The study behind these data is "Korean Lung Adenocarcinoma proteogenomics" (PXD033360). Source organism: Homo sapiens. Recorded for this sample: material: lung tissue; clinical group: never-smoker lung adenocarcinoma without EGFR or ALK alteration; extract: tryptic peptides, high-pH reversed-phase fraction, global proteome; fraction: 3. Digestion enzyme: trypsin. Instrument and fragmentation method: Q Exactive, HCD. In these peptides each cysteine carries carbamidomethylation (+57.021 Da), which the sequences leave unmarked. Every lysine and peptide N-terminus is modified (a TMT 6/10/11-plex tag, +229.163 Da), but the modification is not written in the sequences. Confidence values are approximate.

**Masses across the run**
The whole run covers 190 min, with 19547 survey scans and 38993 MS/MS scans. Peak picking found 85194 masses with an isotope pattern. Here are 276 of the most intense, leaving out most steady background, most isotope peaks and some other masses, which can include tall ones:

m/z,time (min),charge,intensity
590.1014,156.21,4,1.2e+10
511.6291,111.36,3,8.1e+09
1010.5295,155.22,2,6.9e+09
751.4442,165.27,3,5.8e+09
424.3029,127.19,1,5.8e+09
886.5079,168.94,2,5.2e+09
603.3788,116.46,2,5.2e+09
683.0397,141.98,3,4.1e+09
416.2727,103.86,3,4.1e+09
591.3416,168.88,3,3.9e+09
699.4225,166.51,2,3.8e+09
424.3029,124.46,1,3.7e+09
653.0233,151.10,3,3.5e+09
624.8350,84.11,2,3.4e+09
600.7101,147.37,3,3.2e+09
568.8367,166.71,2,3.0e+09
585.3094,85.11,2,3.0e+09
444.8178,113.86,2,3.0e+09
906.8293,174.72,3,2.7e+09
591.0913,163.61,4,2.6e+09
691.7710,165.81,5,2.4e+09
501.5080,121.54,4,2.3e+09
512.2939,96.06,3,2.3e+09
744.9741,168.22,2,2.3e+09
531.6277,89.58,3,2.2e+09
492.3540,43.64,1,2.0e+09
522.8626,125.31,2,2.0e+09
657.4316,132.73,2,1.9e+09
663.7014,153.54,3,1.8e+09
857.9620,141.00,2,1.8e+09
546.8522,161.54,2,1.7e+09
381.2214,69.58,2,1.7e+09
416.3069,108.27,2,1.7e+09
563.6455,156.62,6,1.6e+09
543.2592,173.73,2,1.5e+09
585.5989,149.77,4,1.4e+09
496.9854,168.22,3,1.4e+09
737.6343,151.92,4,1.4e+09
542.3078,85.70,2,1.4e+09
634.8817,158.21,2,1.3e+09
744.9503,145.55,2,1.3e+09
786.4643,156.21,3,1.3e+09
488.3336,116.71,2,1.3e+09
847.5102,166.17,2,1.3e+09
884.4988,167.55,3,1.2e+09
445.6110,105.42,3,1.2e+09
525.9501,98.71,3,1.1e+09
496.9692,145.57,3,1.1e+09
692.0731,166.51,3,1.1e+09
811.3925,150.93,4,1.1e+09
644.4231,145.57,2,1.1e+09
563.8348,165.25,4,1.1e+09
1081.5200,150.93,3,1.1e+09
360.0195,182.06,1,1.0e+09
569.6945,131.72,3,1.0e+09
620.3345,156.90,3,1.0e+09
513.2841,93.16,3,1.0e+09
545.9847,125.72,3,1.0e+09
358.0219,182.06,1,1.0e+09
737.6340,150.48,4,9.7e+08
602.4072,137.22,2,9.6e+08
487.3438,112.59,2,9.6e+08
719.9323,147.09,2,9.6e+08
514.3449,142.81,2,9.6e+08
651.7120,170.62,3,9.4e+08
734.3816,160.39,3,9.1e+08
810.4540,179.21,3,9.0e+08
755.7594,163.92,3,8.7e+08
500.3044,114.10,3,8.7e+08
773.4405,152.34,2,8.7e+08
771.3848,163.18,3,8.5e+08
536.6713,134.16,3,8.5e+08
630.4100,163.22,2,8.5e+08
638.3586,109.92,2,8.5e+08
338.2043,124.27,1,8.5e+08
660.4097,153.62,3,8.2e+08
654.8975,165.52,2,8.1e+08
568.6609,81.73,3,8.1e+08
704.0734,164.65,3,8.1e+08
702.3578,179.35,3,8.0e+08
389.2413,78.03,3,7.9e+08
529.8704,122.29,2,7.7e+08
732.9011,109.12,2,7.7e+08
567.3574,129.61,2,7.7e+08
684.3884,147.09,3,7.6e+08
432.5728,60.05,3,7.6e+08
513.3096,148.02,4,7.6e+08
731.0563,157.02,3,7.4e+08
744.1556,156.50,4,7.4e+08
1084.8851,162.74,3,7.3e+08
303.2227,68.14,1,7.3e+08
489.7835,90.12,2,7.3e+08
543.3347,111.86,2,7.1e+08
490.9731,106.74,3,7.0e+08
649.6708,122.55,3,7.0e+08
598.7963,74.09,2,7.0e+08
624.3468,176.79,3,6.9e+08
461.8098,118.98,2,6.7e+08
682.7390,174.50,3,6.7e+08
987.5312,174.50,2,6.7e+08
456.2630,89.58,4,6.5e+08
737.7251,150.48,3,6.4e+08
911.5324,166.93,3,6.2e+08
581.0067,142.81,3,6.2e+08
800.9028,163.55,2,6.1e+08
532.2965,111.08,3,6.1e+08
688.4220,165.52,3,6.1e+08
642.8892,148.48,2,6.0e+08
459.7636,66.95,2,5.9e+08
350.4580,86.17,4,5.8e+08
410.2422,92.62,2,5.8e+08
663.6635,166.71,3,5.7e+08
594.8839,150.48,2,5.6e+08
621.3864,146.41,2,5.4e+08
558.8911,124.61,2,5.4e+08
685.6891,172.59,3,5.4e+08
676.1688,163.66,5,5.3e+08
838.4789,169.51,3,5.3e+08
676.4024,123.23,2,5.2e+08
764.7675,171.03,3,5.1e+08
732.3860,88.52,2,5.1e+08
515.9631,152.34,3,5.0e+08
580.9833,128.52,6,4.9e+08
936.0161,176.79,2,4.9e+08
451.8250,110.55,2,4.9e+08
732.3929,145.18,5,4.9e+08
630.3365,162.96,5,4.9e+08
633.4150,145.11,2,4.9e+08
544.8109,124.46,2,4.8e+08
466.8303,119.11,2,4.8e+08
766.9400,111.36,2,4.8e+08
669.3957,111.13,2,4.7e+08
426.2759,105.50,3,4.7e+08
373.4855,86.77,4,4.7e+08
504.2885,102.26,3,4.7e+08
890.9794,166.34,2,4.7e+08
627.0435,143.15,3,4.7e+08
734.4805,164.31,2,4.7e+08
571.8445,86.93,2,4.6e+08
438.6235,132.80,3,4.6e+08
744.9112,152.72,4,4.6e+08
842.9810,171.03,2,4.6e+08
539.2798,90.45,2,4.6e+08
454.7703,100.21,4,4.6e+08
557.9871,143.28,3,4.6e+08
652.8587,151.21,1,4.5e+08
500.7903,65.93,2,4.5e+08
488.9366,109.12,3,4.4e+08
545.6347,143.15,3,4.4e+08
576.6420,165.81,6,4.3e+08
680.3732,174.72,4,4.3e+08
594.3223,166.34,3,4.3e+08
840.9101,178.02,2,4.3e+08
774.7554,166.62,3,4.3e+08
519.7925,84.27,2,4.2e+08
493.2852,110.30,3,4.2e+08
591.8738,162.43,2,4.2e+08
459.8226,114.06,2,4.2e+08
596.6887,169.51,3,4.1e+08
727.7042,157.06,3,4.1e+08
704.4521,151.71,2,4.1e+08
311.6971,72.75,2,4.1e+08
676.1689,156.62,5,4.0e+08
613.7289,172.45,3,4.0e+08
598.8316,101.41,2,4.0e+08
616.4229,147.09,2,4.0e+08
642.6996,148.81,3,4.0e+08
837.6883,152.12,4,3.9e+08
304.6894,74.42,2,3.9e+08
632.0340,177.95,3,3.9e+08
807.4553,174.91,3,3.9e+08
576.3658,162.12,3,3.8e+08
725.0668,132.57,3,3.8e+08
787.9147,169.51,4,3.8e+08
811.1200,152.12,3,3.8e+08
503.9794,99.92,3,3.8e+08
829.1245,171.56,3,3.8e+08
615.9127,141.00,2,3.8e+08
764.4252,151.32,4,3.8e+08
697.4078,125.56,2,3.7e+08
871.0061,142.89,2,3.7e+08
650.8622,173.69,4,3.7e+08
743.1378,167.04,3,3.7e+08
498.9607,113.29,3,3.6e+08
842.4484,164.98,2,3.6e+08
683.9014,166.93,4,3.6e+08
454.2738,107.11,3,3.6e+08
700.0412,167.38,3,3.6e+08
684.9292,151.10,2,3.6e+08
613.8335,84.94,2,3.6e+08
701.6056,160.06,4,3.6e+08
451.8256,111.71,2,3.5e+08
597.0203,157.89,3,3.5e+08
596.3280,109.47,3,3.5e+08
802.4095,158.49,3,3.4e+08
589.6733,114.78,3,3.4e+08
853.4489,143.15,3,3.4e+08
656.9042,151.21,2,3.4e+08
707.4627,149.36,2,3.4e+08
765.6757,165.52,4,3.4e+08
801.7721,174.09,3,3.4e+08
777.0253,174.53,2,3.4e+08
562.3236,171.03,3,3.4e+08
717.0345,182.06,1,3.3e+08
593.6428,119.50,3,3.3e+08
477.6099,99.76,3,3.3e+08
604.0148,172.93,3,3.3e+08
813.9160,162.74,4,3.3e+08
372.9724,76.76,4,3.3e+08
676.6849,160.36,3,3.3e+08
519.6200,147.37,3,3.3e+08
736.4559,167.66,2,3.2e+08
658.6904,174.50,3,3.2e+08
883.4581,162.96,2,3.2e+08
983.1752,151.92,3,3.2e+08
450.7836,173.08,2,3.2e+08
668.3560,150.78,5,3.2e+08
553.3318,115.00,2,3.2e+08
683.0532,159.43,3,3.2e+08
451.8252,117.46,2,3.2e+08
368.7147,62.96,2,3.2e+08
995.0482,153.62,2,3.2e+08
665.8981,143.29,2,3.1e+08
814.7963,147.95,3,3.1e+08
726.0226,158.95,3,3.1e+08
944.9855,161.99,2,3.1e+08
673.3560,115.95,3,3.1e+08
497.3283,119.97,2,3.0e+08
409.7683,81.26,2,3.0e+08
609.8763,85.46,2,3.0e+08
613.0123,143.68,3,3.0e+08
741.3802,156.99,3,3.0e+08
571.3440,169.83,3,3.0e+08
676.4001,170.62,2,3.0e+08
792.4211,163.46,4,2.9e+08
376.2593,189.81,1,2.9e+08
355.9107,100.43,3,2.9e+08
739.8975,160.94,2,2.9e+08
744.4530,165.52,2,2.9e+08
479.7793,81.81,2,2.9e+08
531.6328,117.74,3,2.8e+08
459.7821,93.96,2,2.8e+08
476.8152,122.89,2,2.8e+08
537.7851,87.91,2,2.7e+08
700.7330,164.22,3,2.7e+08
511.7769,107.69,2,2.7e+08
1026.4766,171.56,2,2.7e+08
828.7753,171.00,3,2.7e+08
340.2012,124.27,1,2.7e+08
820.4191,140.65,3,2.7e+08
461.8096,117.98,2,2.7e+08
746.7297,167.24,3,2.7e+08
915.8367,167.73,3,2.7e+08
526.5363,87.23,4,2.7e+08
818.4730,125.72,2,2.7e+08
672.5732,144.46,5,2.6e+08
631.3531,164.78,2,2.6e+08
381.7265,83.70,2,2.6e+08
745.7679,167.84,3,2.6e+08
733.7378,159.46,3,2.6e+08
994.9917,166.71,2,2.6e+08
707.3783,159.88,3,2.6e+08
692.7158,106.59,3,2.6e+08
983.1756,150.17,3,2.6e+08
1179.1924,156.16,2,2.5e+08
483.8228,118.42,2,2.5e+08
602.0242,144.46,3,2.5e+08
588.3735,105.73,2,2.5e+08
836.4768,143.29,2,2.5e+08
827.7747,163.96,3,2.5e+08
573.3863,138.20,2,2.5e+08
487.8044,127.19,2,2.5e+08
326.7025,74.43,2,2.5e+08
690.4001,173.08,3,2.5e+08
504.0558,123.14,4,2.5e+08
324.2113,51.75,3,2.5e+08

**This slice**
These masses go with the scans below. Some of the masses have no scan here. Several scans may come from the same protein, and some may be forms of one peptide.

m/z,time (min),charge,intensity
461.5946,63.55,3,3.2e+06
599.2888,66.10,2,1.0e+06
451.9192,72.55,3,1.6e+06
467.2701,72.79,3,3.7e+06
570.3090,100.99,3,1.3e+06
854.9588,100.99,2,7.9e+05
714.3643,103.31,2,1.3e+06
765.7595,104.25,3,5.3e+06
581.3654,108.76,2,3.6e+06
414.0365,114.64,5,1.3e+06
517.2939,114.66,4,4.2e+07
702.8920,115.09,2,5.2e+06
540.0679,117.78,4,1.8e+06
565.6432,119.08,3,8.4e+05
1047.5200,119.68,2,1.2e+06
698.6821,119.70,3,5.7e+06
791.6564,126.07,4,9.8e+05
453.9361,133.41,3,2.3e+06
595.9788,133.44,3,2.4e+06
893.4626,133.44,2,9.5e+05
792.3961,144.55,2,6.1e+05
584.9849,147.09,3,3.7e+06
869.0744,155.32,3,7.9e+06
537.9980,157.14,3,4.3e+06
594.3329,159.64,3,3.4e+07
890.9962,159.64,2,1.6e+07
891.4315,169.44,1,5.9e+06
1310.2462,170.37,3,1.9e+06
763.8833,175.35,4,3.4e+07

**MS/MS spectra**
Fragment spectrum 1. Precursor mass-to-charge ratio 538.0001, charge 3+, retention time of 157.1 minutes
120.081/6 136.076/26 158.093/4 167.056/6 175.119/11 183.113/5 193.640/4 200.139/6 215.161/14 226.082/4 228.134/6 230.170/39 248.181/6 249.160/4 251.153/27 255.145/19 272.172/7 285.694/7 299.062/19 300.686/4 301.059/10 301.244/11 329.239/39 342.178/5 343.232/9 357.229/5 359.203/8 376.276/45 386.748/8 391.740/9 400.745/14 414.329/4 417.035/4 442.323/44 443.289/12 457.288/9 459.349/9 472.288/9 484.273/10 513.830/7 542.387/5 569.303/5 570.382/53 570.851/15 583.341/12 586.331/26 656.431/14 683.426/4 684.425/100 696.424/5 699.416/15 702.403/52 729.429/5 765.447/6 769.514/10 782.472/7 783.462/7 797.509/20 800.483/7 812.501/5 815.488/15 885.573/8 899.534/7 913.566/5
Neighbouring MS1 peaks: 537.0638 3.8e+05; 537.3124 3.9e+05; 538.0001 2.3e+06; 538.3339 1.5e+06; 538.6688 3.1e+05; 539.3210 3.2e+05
Interpretation: RDVLSLLNLSPR (confidence 90%)
Labelled peaks:
- 158.093: y1-NH3
- 175.119: y1
- 193.640: b1++
- 228.134: y4-NH3++
- 230.170: intact tag
- 251.153: b2++
- 255.145: y2-NH3
- 272.172: y2
- 300.686: b3++
- 342.178: y3-NH3
- 357.229: b4++
- 359.203: y3
- 391.740: b5-H2O++
- 400.745: b5++
- 457.288: b6++
- 472.288: y4
- 484.273: b2-NH3
- 513.830: b7++
- 569.303: y5-NH3
- 570.851: b8++
- 583.341: b3-NH3
- 586.331: y5
- 696.424: b4-NH3
- 699.416: y6
- 782.472: b5-H2O
- 783.462: b5-NH3
- 800.483: b5
- 812.501: y7
- 885.573: a6
- 899.534: y8
- 913.566: b6

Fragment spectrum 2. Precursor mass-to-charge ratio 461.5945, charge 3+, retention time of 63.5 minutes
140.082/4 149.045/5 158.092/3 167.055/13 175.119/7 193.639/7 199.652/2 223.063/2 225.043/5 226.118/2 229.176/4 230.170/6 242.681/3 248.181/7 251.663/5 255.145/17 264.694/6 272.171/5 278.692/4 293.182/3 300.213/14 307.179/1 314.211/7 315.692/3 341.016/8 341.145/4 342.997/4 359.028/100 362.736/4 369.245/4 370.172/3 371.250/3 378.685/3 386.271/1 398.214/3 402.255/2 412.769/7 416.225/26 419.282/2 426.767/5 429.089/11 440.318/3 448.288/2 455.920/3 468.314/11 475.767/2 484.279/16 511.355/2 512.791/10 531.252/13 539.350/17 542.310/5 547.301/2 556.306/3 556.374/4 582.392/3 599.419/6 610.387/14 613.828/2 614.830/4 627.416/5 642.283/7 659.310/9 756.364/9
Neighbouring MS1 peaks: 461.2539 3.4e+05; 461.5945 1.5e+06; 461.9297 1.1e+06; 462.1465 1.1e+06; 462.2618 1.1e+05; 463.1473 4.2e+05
Interpretation: RVAAPQDGSPR (confidence 99%)
Labelled peaks:
- 158.092: y1-NH3
- 175.119: y1
- 193.639: b1++
- 226.118: PQ internal
- 230.170: intact tag
- 255.145: y2-NH3
- 272.171: y2
- 278.692: b3++
- 314.211: b4++
- 341.145: PQD internal
- 362.736: b5++
- 370.172: y7-NH3++
- 378.685: y7++
- 386.271: b1
- 398.214: y4-H2O
- 416.225: y4
- 426.767: b6++
- 455.920: precursor-NH3+++
- 468.314: b2-NH3
- 475.767: b7-NH3++
- 484.279: b7++
- 512.791: b8++
- 531.252: y5
- 539.350: b3-NH3
- 547.301: b9-H2O++
- 556.306: b9++
- 556.374: b3
- 599.419: a4
- 610.387: b4-NH3
- 627.416: b4
- 642.283: y6-NH3
- 659.310: y6
- 756.364: y7

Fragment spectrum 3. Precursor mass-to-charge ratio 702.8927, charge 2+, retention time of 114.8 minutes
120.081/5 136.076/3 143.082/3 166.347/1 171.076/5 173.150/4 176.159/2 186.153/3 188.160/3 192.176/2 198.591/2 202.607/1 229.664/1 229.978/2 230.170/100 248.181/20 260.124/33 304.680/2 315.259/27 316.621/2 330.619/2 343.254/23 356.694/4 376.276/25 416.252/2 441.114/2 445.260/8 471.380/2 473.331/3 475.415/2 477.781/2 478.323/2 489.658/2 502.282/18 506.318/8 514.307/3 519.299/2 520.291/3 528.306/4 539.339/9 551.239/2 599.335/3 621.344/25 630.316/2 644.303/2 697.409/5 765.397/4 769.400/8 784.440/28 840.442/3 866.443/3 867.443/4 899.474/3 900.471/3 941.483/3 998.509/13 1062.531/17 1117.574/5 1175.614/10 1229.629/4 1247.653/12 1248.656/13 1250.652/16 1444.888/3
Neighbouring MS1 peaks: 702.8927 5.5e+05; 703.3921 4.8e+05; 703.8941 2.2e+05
Interpretation: IYDSGTYK (confidence 99%)
Labelled peaks:
- 136.076: Imm-Y
- 230.170: intact tag
- 315.259: a1
- 343.254: b1
- 376.276: y1
- 478.323: a2
- 506.318: b2
- 539.339: y2
- 621.344: b3
- 697.409: y4
- 765.397: b5
- 784.440: y5
- 866.443: b6
- 899.474: y6
- 900.471: y6 iso1
- 1062.531: y7

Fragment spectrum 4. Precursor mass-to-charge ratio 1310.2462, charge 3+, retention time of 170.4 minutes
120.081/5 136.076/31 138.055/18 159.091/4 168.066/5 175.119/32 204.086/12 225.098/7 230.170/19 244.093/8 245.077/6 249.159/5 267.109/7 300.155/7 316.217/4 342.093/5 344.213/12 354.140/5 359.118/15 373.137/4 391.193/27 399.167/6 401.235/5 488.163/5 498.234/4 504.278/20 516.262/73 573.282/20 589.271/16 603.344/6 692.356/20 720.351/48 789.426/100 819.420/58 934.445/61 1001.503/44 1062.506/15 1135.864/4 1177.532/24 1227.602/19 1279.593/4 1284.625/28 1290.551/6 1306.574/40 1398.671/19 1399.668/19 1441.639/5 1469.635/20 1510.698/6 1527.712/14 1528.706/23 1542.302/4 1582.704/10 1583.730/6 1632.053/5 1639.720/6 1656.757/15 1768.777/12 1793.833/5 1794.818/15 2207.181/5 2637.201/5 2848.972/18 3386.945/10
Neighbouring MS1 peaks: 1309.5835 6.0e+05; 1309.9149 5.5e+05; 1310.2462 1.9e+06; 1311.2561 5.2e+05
Interpretation: NGDGFVDQDEYIADMFSHEENGPEPDWVLSER as its M+2 isotope (confidence 95%)
Labelled peaks:
- 120.081: Imm-F
- 136.076: Imm-Y
- 159.091: Imm-W
- 175.119: y1
- 225.098: SH internal
- 230.170: intact tag
- 244.093: DQ internal
- 245.077: DE internal
- 267.109: HE internal
- 300.155: IAD internal
- 316.217: a1
- 344.213: b1
- 354.140: SHE internal
- 359.118: DQD internal
- 373.137: QDE internal
- 391.193: y3
- 399.167: PDW internal
- 401.235: b2
- 488.163: DQDE internal
- 498.234: PDWV internal
- 504.278: y4
- 516.262: b3
- 573.282: b4
- 603.344: y5
- 692.356: a5
- 720.351: b5
- 789.426: y6
- 819.420: b6
- 934.445: b7
- 1001.503: y8
- 1062.506: b8
- 1177.532: b9
- 1227.602: y10
- 1284.625: y11
- 1306.574: b10
- 1398.671: y12
- 1399.668: y12 iso1
- 1441.639: a11
- 1469.635: b11
- 1527.712: y13
- 1528.706: y13 iso1
- 1639.720: y14-NH3
- 1656.757: y14
- 1768.777: b14

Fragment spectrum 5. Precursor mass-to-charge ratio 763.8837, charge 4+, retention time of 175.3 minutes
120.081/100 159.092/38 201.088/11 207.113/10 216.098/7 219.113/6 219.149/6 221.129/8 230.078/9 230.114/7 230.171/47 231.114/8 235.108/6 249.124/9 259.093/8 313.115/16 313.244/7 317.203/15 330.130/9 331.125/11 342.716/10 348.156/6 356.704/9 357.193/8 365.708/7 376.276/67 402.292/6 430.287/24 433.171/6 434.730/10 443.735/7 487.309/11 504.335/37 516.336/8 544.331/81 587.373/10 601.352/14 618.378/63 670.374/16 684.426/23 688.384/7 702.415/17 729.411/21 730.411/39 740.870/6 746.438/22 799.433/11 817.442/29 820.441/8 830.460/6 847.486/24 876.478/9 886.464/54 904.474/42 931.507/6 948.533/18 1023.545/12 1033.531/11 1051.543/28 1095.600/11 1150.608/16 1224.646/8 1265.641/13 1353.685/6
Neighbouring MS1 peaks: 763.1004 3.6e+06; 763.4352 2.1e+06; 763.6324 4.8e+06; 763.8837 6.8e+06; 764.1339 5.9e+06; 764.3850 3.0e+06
Interpretation: SLNWSSFVDNTFAEEFTTQNQK as its M+1 isotope (confidence 99%)
Labelled peaks:
- 120.081: Imm-F
- 159.092: Imm-W
- 201.088: AE internal
- 207.113: SF-CO internal
- 216.098: NT internal
- 219.113: FA internal
- 221.129: TF-CO internal
- 230.078: DN internal
- 230.114: TQ internal
- 230.171: intact tag
- 231.114: TF-H2O internal
- 235.108: SF internal
- 249.124: TF internal
- 259.093: EE internal
- 313.115: DNT-H2O internal
- 317.203: b1
- 330.130: AEE internal
- 331.125: DNT internal
- 348.156: FAE internal
- 376.276: y1
- 402.292: a2
- 430.287: b2
- 487.309: y2-NH3
- 504.335: y2
- 516.336: a3
- 544.331: b3
- 601.352: y3-NH3
- 618.378: y3
- 702.415: a4
- 729.411: y4-NH3
- 730.411: b4
- 746.438: y4
- 799.433: b5-H2O
- 817.442: b5
- 830.460: y5-NH3
- 847.486: y5
- 876.478: a6
- 886.464: b6-H2O
- 904.474: b6
- 931.507: y6-NH3
- 948.533: y6
- 1023.545: a7
- 1033.531: b7-H2O
- 1051.543: b7
- 1095.600: y7
- 1150.608: b8
- 1224.646: y8
- 1265.641: b9
- 1353.685: y9

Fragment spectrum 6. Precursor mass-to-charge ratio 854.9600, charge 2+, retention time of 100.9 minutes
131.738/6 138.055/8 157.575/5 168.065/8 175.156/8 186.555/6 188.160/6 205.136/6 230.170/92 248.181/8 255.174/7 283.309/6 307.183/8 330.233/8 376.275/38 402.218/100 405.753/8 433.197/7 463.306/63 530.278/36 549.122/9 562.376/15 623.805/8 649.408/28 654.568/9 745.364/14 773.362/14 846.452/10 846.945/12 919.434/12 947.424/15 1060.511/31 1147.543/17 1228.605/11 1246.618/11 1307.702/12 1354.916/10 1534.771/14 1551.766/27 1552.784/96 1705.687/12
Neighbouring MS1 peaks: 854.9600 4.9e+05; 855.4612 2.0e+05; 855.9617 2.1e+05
Interpretation: GDQGGESSLSVSK (confidence 99%)
Labelled peaks:
- 230.170: intact tag
- 376.275: y1
- 402.218: b2
- 463.306: y2
- 530.278: b3
- 562.376: y3
- 649.408: y4
- 745.364: a6
- 773.362: b6
- 846.452: precursor-NH3++
- 919.434: a8
- 947.424: b8
- 1060.511: b9
- 1147.543: b10
- 1228.605: b11-H2O
- 1246.618: b11
- 1307.702: y11

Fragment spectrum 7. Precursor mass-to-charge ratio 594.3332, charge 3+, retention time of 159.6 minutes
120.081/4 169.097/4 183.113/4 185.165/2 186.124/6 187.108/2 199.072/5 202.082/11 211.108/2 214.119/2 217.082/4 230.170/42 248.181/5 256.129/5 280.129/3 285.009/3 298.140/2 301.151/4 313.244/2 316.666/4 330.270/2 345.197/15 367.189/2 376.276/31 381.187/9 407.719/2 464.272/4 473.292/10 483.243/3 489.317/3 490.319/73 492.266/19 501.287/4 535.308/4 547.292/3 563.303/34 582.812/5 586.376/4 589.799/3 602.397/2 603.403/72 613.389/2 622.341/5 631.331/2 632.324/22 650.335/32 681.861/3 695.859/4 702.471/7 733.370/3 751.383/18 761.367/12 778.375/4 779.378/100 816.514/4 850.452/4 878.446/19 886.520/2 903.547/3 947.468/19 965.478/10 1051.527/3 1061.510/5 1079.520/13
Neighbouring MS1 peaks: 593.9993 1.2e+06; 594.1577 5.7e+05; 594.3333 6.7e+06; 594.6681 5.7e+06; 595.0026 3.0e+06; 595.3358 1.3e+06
Interpretation: DFASEVSNVLNK (confidence 99%)
Labelled peaks:
- 120.081: Imm-F
- 169.097: VS-H2O internal
- 186.124: NV-CO internal
- 187.108: VS internal
- 199.072: SE-H2O internal
- 202.082: SN internal
- 214.119: NV internal
- 217.082: SE internal
- 230.170: intact tag
- 301.151: VSN internal
- 345.197: b1
- 376.276: y1
- 464.272: a2
- 473.292: y2-NH3
- 490.319: y2
- 492.266: b2
- 535.308: a3
- 563.303: b3
- 586.376: y3-NH3
- 603.403: y3
- 622.341: a4
- 632.324: b4-H2O
- 650.335: b4
- 702.471: y4
- 751.383: a5
- 761.367: b5-H2O
- 779.378: b5
- 816.514: y5
- 850.452: a6
- 878.446: b6
- 886.520: y6-NH3
- 903.547: y6
- 947.468: b7-H2O
- 965.478: b7
- 1051.527: a8
- 1061.510: b8-H2O
- 1079.520: b8

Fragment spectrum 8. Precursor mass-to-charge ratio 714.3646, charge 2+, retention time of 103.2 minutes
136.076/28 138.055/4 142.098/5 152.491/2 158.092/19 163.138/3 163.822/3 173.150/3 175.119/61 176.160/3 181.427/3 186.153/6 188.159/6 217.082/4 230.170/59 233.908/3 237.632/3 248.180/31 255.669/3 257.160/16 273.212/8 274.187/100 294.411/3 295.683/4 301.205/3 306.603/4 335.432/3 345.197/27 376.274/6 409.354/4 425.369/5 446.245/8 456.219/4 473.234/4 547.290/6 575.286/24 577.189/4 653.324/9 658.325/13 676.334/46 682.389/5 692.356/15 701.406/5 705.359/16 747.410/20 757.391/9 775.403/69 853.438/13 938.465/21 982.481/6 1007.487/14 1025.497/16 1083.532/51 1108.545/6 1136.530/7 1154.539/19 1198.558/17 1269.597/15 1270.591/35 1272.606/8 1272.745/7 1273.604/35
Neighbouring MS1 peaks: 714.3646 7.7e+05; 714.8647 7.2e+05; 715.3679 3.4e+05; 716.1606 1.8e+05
Interpretation: DTETVYSEVR (confidence 99%)
Labelled peaks:
- 136.076: Imm-Y
- 158.092: y1-NH3
- 175.119: y1
- 217.082: SE internal
- 230.170: intact tag
- 257.160: y2-NH3
- 274.187: y2
- 345.197: b1
- 446.245: b2
- 473.234: y4-NH3
- 547.290: a3
- 575.286: b3
- 653.324: y5
- 658.325: b4-H2O
- 676.334: b4
- 705.359: precursor-H2O++
- 747.410: a5
- 757.391: b5-H2O
- 775.403: b5
- 853.438: y7
- 938.465: b6
- 982.481: y8
- 1007.487: b7-H2O
- 1025.497: b7
- 1083.532: y9
- 1136.530: b8-H2O
- 1154.539: b8

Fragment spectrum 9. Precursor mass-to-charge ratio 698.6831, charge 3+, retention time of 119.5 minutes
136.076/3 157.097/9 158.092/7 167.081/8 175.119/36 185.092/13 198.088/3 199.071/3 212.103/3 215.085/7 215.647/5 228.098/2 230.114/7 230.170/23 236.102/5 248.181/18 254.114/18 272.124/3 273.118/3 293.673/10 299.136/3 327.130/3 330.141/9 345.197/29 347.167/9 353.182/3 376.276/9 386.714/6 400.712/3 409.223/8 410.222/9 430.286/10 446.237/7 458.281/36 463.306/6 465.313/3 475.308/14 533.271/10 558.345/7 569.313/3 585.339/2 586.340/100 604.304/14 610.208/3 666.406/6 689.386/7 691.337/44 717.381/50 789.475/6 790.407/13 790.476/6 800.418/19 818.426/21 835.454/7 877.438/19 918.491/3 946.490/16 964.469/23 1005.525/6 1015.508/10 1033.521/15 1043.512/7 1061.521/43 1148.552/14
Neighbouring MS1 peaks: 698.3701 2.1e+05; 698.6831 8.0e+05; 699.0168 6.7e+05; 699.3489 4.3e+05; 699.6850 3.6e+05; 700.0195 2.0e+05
Interpretation: DIQMTQSPSSVSASVGDR (confidence 99%)
Labelled peaks:
- 157.097: VG internal
- 158.092: y1-NH3
- 167.081: SP-H2O internal
- 175.119: y1
- 185.092: SP internal
- 212.103: TQ-H2O internal
- 230.114: TQ internal
- 230.170: intact tag
- 254.114: SPS-H2O internal
- 272.124: SPS internal
- 273.118: y2-NH3
- 330.141: y3-NH3
- 345.197: b1
- 347.167: y3
- 430.286: a2
- 446.237: y4
- 458.281: b2
- 533.271: y5
- 558.345: a3
- 569.313: b3-NH3
- 586.340: b3
- 604.304: y6
- 689.386: a4
- 691.337: y7
- 717.381: b4
- 790.407: y8
- 800.418: b5-H2O
- 818.426: b5
- 877.438: y9
- 918.491: a6
- 946.490: b6
- 964.469: y10
- 1005.525: a7
- 1015.508: b7-H2O
- 1033.521: b7
- 1043.512: y11-H2O
- 1061.521: y11
- 1148.552: y12

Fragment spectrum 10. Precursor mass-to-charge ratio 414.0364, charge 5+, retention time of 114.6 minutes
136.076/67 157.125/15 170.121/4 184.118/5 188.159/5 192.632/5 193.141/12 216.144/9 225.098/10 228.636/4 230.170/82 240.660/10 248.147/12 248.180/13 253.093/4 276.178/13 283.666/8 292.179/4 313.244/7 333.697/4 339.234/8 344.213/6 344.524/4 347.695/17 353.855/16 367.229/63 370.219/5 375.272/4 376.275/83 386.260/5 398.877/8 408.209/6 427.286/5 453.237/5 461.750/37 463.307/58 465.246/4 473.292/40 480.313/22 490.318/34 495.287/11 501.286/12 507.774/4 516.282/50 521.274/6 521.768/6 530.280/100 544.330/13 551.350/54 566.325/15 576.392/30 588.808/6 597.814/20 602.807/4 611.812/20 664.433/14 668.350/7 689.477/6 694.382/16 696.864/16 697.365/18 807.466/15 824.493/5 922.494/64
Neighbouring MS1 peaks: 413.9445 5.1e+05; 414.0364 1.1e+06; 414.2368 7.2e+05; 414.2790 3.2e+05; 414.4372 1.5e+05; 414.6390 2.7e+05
Interpretation: HQAQIDHYLGLANK (confidence 99%)
Labelled peaks:
- 136.076: Imm-Y
- 184.118: b1++
- 225.098: DH-CO internal
- 230.170: intact tag
- 248.147: b2++
- 253.093: DH internal
- 283.666: b3++
- 339.234: a1
- 347.695: b4++
- 353.855: b7+++
- 367.229: b1
- 376.275: y1
- 408.209: b8+++
- 453.237: b6-NH3++
- 461.750: b6++
- 473.292: y2-NH3
- 490.318: y2
- 495.287: b2
- 521.274: b7-H2O++
- 521.768: b7-NH3++
- 530.280: b7++
- 544.330: y3-NH3
- 566.325: b3
- 602.807: b8-H2O++
- 611.812: b8++
- 668.350: b9++
- 694.382: b4
- 696.864: b10++
- 697.365: b10++ iso1
- 807.466: b5
- 922.494: b6

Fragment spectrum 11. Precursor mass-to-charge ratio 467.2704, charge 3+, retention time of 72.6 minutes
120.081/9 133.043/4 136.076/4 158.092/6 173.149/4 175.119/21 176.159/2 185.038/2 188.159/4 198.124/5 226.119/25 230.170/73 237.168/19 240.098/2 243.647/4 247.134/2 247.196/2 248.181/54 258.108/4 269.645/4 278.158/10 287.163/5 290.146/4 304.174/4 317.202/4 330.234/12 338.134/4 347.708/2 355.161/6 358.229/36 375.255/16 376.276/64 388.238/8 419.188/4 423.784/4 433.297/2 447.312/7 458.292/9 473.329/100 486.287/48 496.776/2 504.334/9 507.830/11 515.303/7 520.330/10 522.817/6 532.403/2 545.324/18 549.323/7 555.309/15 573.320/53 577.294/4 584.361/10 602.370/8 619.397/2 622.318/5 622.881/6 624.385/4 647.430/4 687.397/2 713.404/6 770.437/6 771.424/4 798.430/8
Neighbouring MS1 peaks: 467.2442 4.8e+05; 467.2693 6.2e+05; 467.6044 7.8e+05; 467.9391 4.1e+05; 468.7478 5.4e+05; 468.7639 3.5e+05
Interpretation: QQSPQEPK (confidence 99%)
Labelled peaks:
- 198.124: PQ-CO internal
- 226.119: PQ internal
- 230.170: intact tag
- 237.168: y2++
- 240.098: QE-H2O internal
- 258.108: QE internal
- 330.234: a1
- 355.161: PQE internal
- 358.229: b1
- 376.276: y1
- 458.292: a2
- 473.329: y2
- 486.287: b2
- 545.324: a3
- 555.309: b3-H2O
- 573.320: b3
- 584.361: y3-H2O
- 602.370: y3
- 713.404: y4-NH3
- 770.437: a5
- 798.430: b5

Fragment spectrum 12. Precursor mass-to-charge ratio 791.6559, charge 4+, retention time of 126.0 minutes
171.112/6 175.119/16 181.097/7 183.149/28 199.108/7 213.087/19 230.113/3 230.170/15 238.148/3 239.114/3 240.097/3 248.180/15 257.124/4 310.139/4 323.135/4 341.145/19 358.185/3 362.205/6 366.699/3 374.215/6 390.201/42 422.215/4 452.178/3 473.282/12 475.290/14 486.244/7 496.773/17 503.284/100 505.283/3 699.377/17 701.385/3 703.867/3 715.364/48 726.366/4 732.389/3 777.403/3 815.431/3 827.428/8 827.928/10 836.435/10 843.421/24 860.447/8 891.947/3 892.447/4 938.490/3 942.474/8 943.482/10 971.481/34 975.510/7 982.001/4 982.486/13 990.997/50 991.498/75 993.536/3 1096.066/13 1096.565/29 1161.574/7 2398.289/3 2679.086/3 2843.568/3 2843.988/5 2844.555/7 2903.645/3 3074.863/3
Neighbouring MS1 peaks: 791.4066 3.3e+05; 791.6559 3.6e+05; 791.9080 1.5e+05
Interpretation: CLPDQQPIPTETFQVADRHPEVAQR as its M+2 isotope (confidence 99%)
Labelled peaks:
- 171.112: VA internal
- 175.119: y1
- 181.097: PT-H2O internal
- 199.108: PT internal
- 213.087: PD internal
- 230.170: intact tag
- 257.124: QQ internal
- 341.145: PDQ internal
- 362.205: a1
- 374.215: y3
- 390.201: b1
- 473.282: y4
- 475.290: a2
- 496.773: y8++
- 503.284: b2
- 699.377: y6
- 715.364: b4
- 815.431: a5
- 827.428: y14++
- 827.928: y14++ iso1
- 836.435: y7
- 843.421: b5
- 891.947: y15++
- 892.447: y15++ iso1
- 942.474: y16++
- 943.482: a6
- 971.481: b6
- 975.510: y8-NH3
- 982.001: y17-H2O++
- 982.486: y17-NH3++
- 990.997: y17++
- 991.498: y17++ iso1
- 1096.066: y19++
- 1096.565: y19++ iso1
- 1161.574: y10-NH3

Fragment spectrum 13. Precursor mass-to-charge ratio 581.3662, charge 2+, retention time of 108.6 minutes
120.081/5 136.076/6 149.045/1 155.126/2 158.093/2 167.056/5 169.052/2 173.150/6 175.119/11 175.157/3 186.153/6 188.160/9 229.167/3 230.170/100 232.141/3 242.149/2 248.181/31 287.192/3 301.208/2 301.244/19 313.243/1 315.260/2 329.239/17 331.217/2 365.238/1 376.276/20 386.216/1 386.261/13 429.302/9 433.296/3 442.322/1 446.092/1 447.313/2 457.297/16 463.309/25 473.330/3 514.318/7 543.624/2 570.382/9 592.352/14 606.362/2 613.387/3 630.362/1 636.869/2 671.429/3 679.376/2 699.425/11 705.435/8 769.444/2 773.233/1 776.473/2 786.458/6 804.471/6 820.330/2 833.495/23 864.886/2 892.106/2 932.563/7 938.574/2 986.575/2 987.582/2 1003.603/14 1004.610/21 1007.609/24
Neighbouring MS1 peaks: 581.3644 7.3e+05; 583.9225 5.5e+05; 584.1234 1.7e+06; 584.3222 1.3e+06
Interpretation: VGALESK (confidence 99%)
Labelled peaks:
- 230.170: intact tag
- 242.149: GAL internal
- 301.244: a1
- 329.239: b1
- 376.276: y1
- 386.261: b2
- 429.302: a3
- 457.297: b3
- 463.309: y2
- 570.382: b4
- 592.352: y3
- 671.429: a5
- 699.425: b5
- 705.435: y4
- 776.473: y5
- 786.458: b6
- 833.495: y6

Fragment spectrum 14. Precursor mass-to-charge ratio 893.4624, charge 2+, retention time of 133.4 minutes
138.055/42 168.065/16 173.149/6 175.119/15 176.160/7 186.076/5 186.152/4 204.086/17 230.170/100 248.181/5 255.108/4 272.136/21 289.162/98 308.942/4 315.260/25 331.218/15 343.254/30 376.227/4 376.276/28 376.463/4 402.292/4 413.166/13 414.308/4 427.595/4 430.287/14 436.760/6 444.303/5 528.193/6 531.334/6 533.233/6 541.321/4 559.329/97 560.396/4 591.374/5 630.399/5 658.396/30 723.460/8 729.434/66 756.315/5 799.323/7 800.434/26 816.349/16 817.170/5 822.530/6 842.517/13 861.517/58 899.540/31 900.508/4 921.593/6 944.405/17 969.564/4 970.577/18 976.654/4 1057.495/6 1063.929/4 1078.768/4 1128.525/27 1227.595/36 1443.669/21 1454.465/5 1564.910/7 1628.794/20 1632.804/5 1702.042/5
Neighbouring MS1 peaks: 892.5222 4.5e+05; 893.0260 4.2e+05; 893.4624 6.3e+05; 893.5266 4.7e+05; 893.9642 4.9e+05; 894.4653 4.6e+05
Interpretation: LTDVAIGAPGEEDNR (confidence 99%)
Labelled peaks:
- 175.119: y1
- 230.170: intact tag
- 272.136: y2-NH3
- 289.162: y2
- 315.260: a1
- 343.254: b1
- 413.166: PGEE internal
- 444.303: b2
- 528.193: PGEED internal
- 531.334: a3
- 533.233: y4
- 541.321: b3-H2O
- 559.329: b3
- 630.399: a4
- 658.396: b4
- 729.434: b5
- 799.323: y7-NH3
- 816.349: y7
- 842.517: b6
- 899.540: b7
- 944.405: y9
- 970.577: b8
- 1057.495: y10
- 1128.525: y11
- 1227.595: y12
- 1443.669: y14

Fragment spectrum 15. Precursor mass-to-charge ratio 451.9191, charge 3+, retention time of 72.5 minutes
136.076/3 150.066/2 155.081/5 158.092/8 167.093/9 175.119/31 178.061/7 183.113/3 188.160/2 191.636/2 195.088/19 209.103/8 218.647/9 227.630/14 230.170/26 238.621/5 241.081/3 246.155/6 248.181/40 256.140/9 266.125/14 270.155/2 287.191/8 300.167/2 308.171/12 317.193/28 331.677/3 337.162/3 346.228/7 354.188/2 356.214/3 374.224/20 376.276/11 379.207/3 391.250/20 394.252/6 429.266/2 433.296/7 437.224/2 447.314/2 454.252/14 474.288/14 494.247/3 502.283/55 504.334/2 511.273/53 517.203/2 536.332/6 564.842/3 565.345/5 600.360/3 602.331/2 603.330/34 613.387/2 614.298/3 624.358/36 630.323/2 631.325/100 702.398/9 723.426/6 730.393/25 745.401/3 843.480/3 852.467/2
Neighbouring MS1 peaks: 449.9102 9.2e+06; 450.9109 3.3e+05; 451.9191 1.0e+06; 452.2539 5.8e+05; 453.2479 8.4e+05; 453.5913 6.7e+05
Interpretation: GSQEVLGHAAR (confidence 99%)
Labelled peaks:
- 158.092: y1-NH3
- 167.093: GH-CO internal
- 175.119: y1
- 195.088: GH internal
- 209.103: HA internal
- 227.630: y4++
- 230.170: intact tag
- 246.155: y2
- 256.140: y5++
- 266.125: GHA internal
- 287.191: b1
- 300.167: y3-NH3
- 308.171: LGH internal
- 317.193: y3
- 337.162: GHAA internal
- 346.228: a2
- 356.214: b2-H2O
- 374.224: b2
- 379.207: LGHA internal
- 437.224: y4-NH3
- 454.252: y4
- 474.288: a3
- 494.247: y5-NH3
- 502.283: b3
- 511.273: y5
- 603.330: a4
- 614.298: b4-NH3
- 624.358: y6
- 631.325: b4
- 702.398: a5
- 723.426: y7
- 730.393: b5
- 843.480: b6
- 852.467: y8

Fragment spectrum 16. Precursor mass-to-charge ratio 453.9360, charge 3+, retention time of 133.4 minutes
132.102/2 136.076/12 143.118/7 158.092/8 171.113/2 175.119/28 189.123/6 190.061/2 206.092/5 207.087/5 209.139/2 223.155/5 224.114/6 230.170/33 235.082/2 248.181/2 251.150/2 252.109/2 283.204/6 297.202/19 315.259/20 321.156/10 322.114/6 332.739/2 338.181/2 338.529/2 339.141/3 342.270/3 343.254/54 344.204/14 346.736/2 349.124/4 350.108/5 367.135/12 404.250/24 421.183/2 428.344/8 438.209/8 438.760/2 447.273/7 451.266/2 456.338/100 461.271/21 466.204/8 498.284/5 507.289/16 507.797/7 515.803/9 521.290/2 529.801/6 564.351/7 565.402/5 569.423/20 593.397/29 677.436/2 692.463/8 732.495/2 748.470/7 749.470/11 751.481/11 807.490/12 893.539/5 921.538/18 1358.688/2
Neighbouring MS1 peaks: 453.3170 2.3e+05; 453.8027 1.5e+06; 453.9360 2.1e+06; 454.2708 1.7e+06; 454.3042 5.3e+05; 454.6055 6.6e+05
Interpretation: ILHVDNHIGI (confidence 99%)
Labelled peaks:
- 132.102: y1
- 171.113: y2-H2O
- 189.123: y2
- 223.155: LH-CO internal
- 224.114: NH-CO internal
- 230.170: intact tag
- 251.150: LH internal
- 252.109: NH internal
- 297.202: b3++
- 315.259: a1
- 343.254: b1
- 346.736: b4++
- 367.135: DNH internal
- 404.250: b5++
- 428.344: a2
- 456.338: b2
- 461.271: b6++
- 466.204: HVDN internal
- 521.290: b7-NH3++
- 529.801: b7++
- 565.402: a3
- 593.397: b3
- 692.463: b4
- 807.490: b5
- 893.539: a6
- 921.538: b6

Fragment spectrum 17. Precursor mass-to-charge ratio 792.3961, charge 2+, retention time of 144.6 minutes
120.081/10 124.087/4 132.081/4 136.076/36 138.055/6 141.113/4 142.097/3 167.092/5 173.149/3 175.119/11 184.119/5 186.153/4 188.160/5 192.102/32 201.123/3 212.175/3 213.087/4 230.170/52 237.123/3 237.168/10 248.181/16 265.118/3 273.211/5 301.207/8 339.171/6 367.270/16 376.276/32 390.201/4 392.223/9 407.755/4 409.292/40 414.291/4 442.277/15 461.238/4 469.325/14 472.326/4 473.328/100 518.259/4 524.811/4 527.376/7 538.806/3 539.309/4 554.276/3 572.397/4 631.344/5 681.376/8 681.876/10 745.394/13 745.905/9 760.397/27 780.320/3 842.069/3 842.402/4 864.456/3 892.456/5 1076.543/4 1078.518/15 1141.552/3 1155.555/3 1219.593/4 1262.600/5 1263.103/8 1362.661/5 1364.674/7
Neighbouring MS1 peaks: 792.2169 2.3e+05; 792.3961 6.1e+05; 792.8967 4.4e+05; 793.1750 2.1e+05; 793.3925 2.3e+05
Interpretation: ACGLNFADLM(ox)AR (confidence 90%)
Labelled peaks:
- 120.081: Imm-F
- 175.119: y1
- 230.170: intact tag
- 273.211: a1
- 301.207: b1
- 442.277: y4-CH4SO
- 461.238: b2
- 518.259: b3
- 631.344: b4
- 760.397: precursor-CH4SO++
- 864.456: a6
- 892.456: b6
- 1078.518: b8
- 1219.593: y11-CH4SO

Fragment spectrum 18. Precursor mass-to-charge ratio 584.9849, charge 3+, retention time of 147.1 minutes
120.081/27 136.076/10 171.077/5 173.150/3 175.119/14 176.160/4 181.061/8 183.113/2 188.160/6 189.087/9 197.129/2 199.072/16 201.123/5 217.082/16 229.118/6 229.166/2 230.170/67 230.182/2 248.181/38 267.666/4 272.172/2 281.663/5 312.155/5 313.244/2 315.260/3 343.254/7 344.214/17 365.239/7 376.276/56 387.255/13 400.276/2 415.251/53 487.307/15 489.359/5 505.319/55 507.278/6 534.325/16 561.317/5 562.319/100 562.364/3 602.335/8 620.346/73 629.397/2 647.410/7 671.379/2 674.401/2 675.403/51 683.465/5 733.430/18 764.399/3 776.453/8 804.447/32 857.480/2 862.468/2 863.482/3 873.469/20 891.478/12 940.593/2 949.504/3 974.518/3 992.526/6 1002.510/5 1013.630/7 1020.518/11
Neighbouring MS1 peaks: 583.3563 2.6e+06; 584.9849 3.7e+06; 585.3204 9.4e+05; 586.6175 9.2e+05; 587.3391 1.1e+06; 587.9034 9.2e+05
Interpretation: NAFLESELDEK (confidence 99%)
Labelled peaks:
- 120.081: Imm-F
- 189.087: ES-CO internal
- 199.072: ES-H2O internal
- 201.123: LD-CO internal
- 217.082: ES internal
- 229.118: LD internal
- 230.170: intact tag
- 344.214: b1
- 376.276: y1
- 387.255: a2
- 415.251: b2
- 487.307: y2-H2O
- 505.319: y2
- 534.325: a3
- 562.319: b3
- 602.335: y3-H2O
- 620.346: y3
- 647.410: a4
- 675.403: b4
- 733.430: y4
- 776.453: a5
- 804.447: b5
- 862.468: y5
- 863.482: a6
- 873.469: b6-H2O
- 891.478: b6
- 949.504: y6
- 992.526: a7
- 1002.510: b7-H2O
- 1020.518: b7

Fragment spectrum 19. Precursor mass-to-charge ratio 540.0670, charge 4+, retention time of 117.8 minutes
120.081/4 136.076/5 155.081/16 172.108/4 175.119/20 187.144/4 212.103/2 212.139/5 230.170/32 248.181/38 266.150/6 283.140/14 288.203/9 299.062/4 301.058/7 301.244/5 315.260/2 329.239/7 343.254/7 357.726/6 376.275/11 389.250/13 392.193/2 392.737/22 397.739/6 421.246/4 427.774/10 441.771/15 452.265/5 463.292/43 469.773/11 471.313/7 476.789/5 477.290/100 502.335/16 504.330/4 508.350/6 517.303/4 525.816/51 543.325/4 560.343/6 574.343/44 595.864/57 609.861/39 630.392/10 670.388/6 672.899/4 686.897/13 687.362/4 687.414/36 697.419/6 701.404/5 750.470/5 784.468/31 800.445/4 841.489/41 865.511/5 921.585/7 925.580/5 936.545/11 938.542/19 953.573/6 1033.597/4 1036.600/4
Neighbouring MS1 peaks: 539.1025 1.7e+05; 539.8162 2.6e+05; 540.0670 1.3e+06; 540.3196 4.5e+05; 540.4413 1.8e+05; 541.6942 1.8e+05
Interpretation: LQSRPAAPPAPGPGQLTLR as its M+1 isotope (confidence 99%)
Labelled peaks:
- 155.081: PG internal
- 175.119: y1
- 212.103: GPG internal
- 230.170: intact tag
- 266.150: APP internal
- 283.140: PGQ internal
- 288.203: y2
- 315.260: a1
- 343.254: b1
- 357.726: b4++
- 389.250: y3
- 392.737: y7++
- 397.739: b5-NH3++
- 421.246: y8++
- 441.771: b6++
- 469.773: y9++
- 471.313: b2
- 477.290: b7++
- 502.335: y4
- 517.303: b8-NH3++
- 525.816: b8++
- 574.343: b9++
- 609.861: b10++
- 630.392: y5
- 670.388: y6-NH3
- 686.897: b12++
- 687.414: y6
- 697.419: b4-NH3
- 784.468: y7
- 841.489: y8
- 865.511: b6-NH3
- 925.580: a7
- 936.545: b7-NH3
- 938.542: y9
- 953.573: b7
- 1033.597: b8-NH3

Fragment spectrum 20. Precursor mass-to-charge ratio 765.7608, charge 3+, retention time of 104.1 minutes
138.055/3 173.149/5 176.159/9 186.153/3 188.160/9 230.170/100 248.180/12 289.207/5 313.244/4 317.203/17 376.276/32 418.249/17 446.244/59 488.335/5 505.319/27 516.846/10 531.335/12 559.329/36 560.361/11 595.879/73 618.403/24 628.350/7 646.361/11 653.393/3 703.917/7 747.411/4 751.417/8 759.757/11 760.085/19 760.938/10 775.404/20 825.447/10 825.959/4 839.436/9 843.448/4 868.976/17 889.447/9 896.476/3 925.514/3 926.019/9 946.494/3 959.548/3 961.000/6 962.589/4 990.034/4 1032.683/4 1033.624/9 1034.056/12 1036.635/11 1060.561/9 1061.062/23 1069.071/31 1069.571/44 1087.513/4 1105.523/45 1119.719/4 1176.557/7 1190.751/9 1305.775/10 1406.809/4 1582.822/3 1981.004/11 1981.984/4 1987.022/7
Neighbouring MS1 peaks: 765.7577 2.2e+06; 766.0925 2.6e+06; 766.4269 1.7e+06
Interpretation: SEISENTDASGKIEK (confidence 99%)
Labelled peaks:
- 230.170: intact tag
- 289.207: a1
- 317.203: b1
- 376.276: y1
- 418.249: a2
- 446.244: b2
- 488.335: y4++
- 505.319: y2
- 516.846: y5++
- 531.335: a3
- 559.329: b3
- 560.361: y6++
- 595.879: y7++
- 618.403: y3
- 628.350: b4-H2O
- 646.361: b4
- 653.393: y8++
- 703.917: y9++
- 747.411: a5
- 759.757: precursor-H2O+++
- 760.085: precursor-NH3+++
- 760.938: y10++
- 775.404: b5
- 839.436: b12++
- 868.976: y12++
- 889.447: b6
- 925.514: y13++
- 990.034: y14++
- 1032.683: y5
- 1087.513: b8-H2O
- 1105.523: b8
- 1119.719: y6
- 1176.557: b9
- 1190.751: y7
- 1305.775: y8

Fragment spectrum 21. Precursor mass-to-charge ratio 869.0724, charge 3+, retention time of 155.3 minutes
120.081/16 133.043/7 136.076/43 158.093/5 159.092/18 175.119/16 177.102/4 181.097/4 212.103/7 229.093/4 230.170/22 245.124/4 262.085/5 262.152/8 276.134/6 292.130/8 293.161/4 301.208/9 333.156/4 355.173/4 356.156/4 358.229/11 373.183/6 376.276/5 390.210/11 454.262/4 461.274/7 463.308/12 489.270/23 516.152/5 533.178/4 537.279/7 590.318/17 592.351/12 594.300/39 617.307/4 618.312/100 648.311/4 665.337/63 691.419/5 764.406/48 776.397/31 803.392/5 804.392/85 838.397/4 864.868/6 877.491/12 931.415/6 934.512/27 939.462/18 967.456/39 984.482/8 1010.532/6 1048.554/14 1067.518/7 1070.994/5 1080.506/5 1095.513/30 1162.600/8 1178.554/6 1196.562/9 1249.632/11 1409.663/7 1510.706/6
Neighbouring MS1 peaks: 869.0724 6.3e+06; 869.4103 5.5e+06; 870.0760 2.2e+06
Interpretation: AGMEWYQTCSNNGLVAGFQSR (confidence 99%)
Labelled peaks:
- 120.081: Imm-F
- 133.043: Imm-C(cam)
- 136.076: Imm-Y
- 158.093: y1-NH3
- 159.092: Imm-W
- 175.119: y1
- 229.093: NN internal
- 230.170: intact tag
- 245.124: y2-NH3
- 262.085: TC internal
- 262.152: y2
- 276.134: FQ internal
- 292.130: YQ internal
- 301.208: b1
- 333.156: GFQ internal
- 358.229: b2
- 373.183: y3-NH3
- 390.210: y3
- 461.274: a3
- 489.270: b3
- 537.279: y4
- 590.318: a4
- 594.300: y5
- 618.312: b4
- 648.311: y6-NH3
- 665.337: y6
- 764.406: y7
- 776.397: a5
- 804.392: b5
- 877.491: y8
- 934.512: y9
- 939.462: a6
- 967.456: b6
- 1048.554: y10
- 1067.518: a7
- 1095.513: b7
- 1162.600: y11
- 1178.554: b8-H2O
- 1196.562: b8
- 1249.632: y12
- 1409.663: y13
- 1510.706: y14

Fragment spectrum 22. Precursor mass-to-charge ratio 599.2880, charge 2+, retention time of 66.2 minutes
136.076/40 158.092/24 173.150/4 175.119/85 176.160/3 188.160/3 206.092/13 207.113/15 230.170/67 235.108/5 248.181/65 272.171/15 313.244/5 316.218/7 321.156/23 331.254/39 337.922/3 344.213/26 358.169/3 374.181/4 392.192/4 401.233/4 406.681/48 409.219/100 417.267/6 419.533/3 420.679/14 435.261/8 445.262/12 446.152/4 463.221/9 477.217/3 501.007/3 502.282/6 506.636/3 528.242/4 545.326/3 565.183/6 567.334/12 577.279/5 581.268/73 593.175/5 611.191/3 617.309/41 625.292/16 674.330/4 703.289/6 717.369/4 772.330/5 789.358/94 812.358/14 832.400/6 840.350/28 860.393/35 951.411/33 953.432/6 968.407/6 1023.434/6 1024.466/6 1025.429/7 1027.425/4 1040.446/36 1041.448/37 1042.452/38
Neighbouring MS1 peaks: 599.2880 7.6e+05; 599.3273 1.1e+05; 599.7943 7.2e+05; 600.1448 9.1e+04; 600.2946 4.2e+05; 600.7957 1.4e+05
Interpretation: NTGDGDAYR (confidence 99%)
Labelled peaks:
- 136.076: Imm-Y
- 158.092: y1-NH3
- 175.119: y1
- 207.113: AY-CO internal
- 230.170: intact tag
- 235.108: AY internal
- 316.218: a1
- 321.156: y2-NH3
- 344.213: b1
- 392.192: y3-NH3
- 409.219: y3
- 417.267: a2
- 445.262: b2
- 502.282: b3
- 581.268: y5
- 617.309: b4
- 674.330: b5
- 772.330: b6-NH3
- 789.358: b6
- 832.400: a7
- 860.393: b7

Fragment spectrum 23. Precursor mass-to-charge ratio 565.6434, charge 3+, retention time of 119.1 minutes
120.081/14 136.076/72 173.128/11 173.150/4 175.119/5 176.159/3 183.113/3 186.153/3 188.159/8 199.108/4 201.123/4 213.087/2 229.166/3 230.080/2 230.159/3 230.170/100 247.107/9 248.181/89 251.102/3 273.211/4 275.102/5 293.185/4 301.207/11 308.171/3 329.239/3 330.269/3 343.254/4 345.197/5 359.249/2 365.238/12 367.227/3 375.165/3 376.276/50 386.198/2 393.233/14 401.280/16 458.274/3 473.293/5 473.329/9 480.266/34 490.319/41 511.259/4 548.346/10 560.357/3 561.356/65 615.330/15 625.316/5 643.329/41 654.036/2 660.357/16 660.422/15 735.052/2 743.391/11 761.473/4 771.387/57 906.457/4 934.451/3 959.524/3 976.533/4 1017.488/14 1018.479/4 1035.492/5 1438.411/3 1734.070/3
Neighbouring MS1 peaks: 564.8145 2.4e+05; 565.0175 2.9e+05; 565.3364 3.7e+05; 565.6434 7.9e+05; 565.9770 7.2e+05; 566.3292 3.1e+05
Interpretation: YSYQYTVANK (confidence 99%)
Labelled peaks:
- 136.076: Imm-Y
- 173.128: TV-CO internal
- 183.113: TV-H2O internal
- 201.123: TV internal
- 230.170: intact tag
- 251.102: SY internal
- 359.249: y1-NH3
- 365.238: a1
- 376.276: y1
- 393.233: b1
- 473.293: y2-NH3
- 480.266: b2
- 490.319: y2
- 561.356: y3
- 615.330: a3
- 625.316: b3-H2O
- 643.329: b3
- 660.422: y4
- 743.391: a4
- 761.473: y5
- 771.387: b4
- 906.457: a5
- 934.451: b5
- 1017.488: b6-H2O
- 1018.479: b6-NH3
- 1035.492: b6

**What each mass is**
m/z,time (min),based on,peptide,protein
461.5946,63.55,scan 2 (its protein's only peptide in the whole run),RVAAPQDGSPR,SRA1 (rests on one peptide)
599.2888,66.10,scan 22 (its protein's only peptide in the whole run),NTGDGDAYR,GANC (rests on one peptide)
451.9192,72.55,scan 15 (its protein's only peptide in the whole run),GSQEVLGHAAR,RFT1 (rests on one peptide)
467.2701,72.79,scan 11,QQSPQEPK,LIMA1
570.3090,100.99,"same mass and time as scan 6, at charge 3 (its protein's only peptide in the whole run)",GDQGGESSLSVSK,SEMA7A (rests on one peptide)
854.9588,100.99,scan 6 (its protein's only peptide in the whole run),GDQGGESSLSVSK,SEMA7A (rests on one peptide)
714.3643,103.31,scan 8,DTETVYSEVR,PECAM1
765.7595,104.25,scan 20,SEISENTDASGKIEK,LIMA1
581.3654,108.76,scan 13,VGALESK,NDE1 (or a close relative)
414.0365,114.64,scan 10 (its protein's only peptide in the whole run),HQAQIDHYLGLANK,RTN4 (rests on one peptide)
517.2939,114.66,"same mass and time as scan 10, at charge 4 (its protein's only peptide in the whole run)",HQAQIDHYLGLANK,RTN4 (rests on one peptide)
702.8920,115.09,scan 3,IYDSGTYK,PECAM1
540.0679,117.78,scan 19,LQSRPAAPPAPGPGQLTLR as its M+1 isotope,VAT1
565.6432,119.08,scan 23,YSYQYTVANK,ERGIC1
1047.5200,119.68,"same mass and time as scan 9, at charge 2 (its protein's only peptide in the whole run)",DIQMTQSPSSVSASVGDR,IGKV1D-12 (or a close relative) (rests on one peptide)
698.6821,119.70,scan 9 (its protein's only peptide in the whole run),DIQMTQSPSSVSASVGDR,IGKV1D-12 (or a close relative) (rests on one peptide)
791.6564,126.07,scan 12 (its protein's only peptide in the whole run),CLPDQQPIPTETFQVADRHPEVAQR as its M+2 isotope,SEMA7A (rests on one peptide)
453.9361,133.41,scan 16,ILHVDNHIGI,PSMA1
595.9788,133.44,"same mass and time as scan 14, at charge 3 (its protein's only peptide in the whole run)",LTDVAIGAPGEEDNR,ITGAM (rests on one peptide)
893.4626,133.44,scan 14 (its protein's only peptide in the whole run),LTDVAIGAPGEEDNR,ITGAM (rests on one peptide)
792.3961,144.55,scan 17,ACGLNFADLM(ox)AR,VAT1
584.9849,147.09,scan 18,NAFLESELDEK,NDE1 (or a close relative)
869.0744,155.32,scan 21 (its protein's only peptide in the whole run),AGMEWYQTCSNNGLVAGFQSR,DPT (rests on one peptide)
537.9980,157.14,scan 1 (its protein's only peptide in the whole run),RDVLSLLNLSPR,TTC28 (rests on one peptide)
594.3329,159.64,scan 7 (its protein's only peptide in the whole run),DFASEVSNVLNK,STAM (rests on one peptide)
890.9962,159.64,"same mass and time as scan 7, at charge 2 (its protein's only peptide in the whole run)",DFASEVSNVLNK,STAM (rests on one peptide)
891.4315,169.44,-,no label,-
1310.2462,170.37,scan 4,NGDGFVDQDEYIADMFSHEENGPEPDWVLSER as its M+2 isotope,RCN1
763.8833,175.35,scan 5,SLNWSSFVDNTFAEEFTTQNQK as its M+1 isotope,LIMA1

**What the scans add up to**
- Scans 3 and 8: 2 peptides of Platelet endothelial cell adhesion molecule (PECAM1, P16284). These scans cover residues 101-108 and 708-717 of its 738 residues.
- Scans 5, 11 and 20: 3 peptides of LIM domain and actin-binding protein 1 (LIMA1, Q9UHB6). These scans cover residues 175-189 and 696-725 of its 759 residues.
- Scans 6 and 12: 2 peptides of Semaphorin-7A (SEMA7A, O75326). These scans cover residues 268-280 and 366-390 of its 666 residues.
- Scans 13 and 18: 2 peptides of Nuclear distribution protein nudE homolog 1 (NDE1, Q9NXR1). These scans cover residues 149-159 and 264-270 of its 335 residues. Each could also come from a close relative.
- Scans 17 and 19: 2 peptides of Synaptic vesicle membrane protein VAT-1 homolog (VAT1, Q99536). These scans cover residues 64-82 and 85-96 of its 393 residues.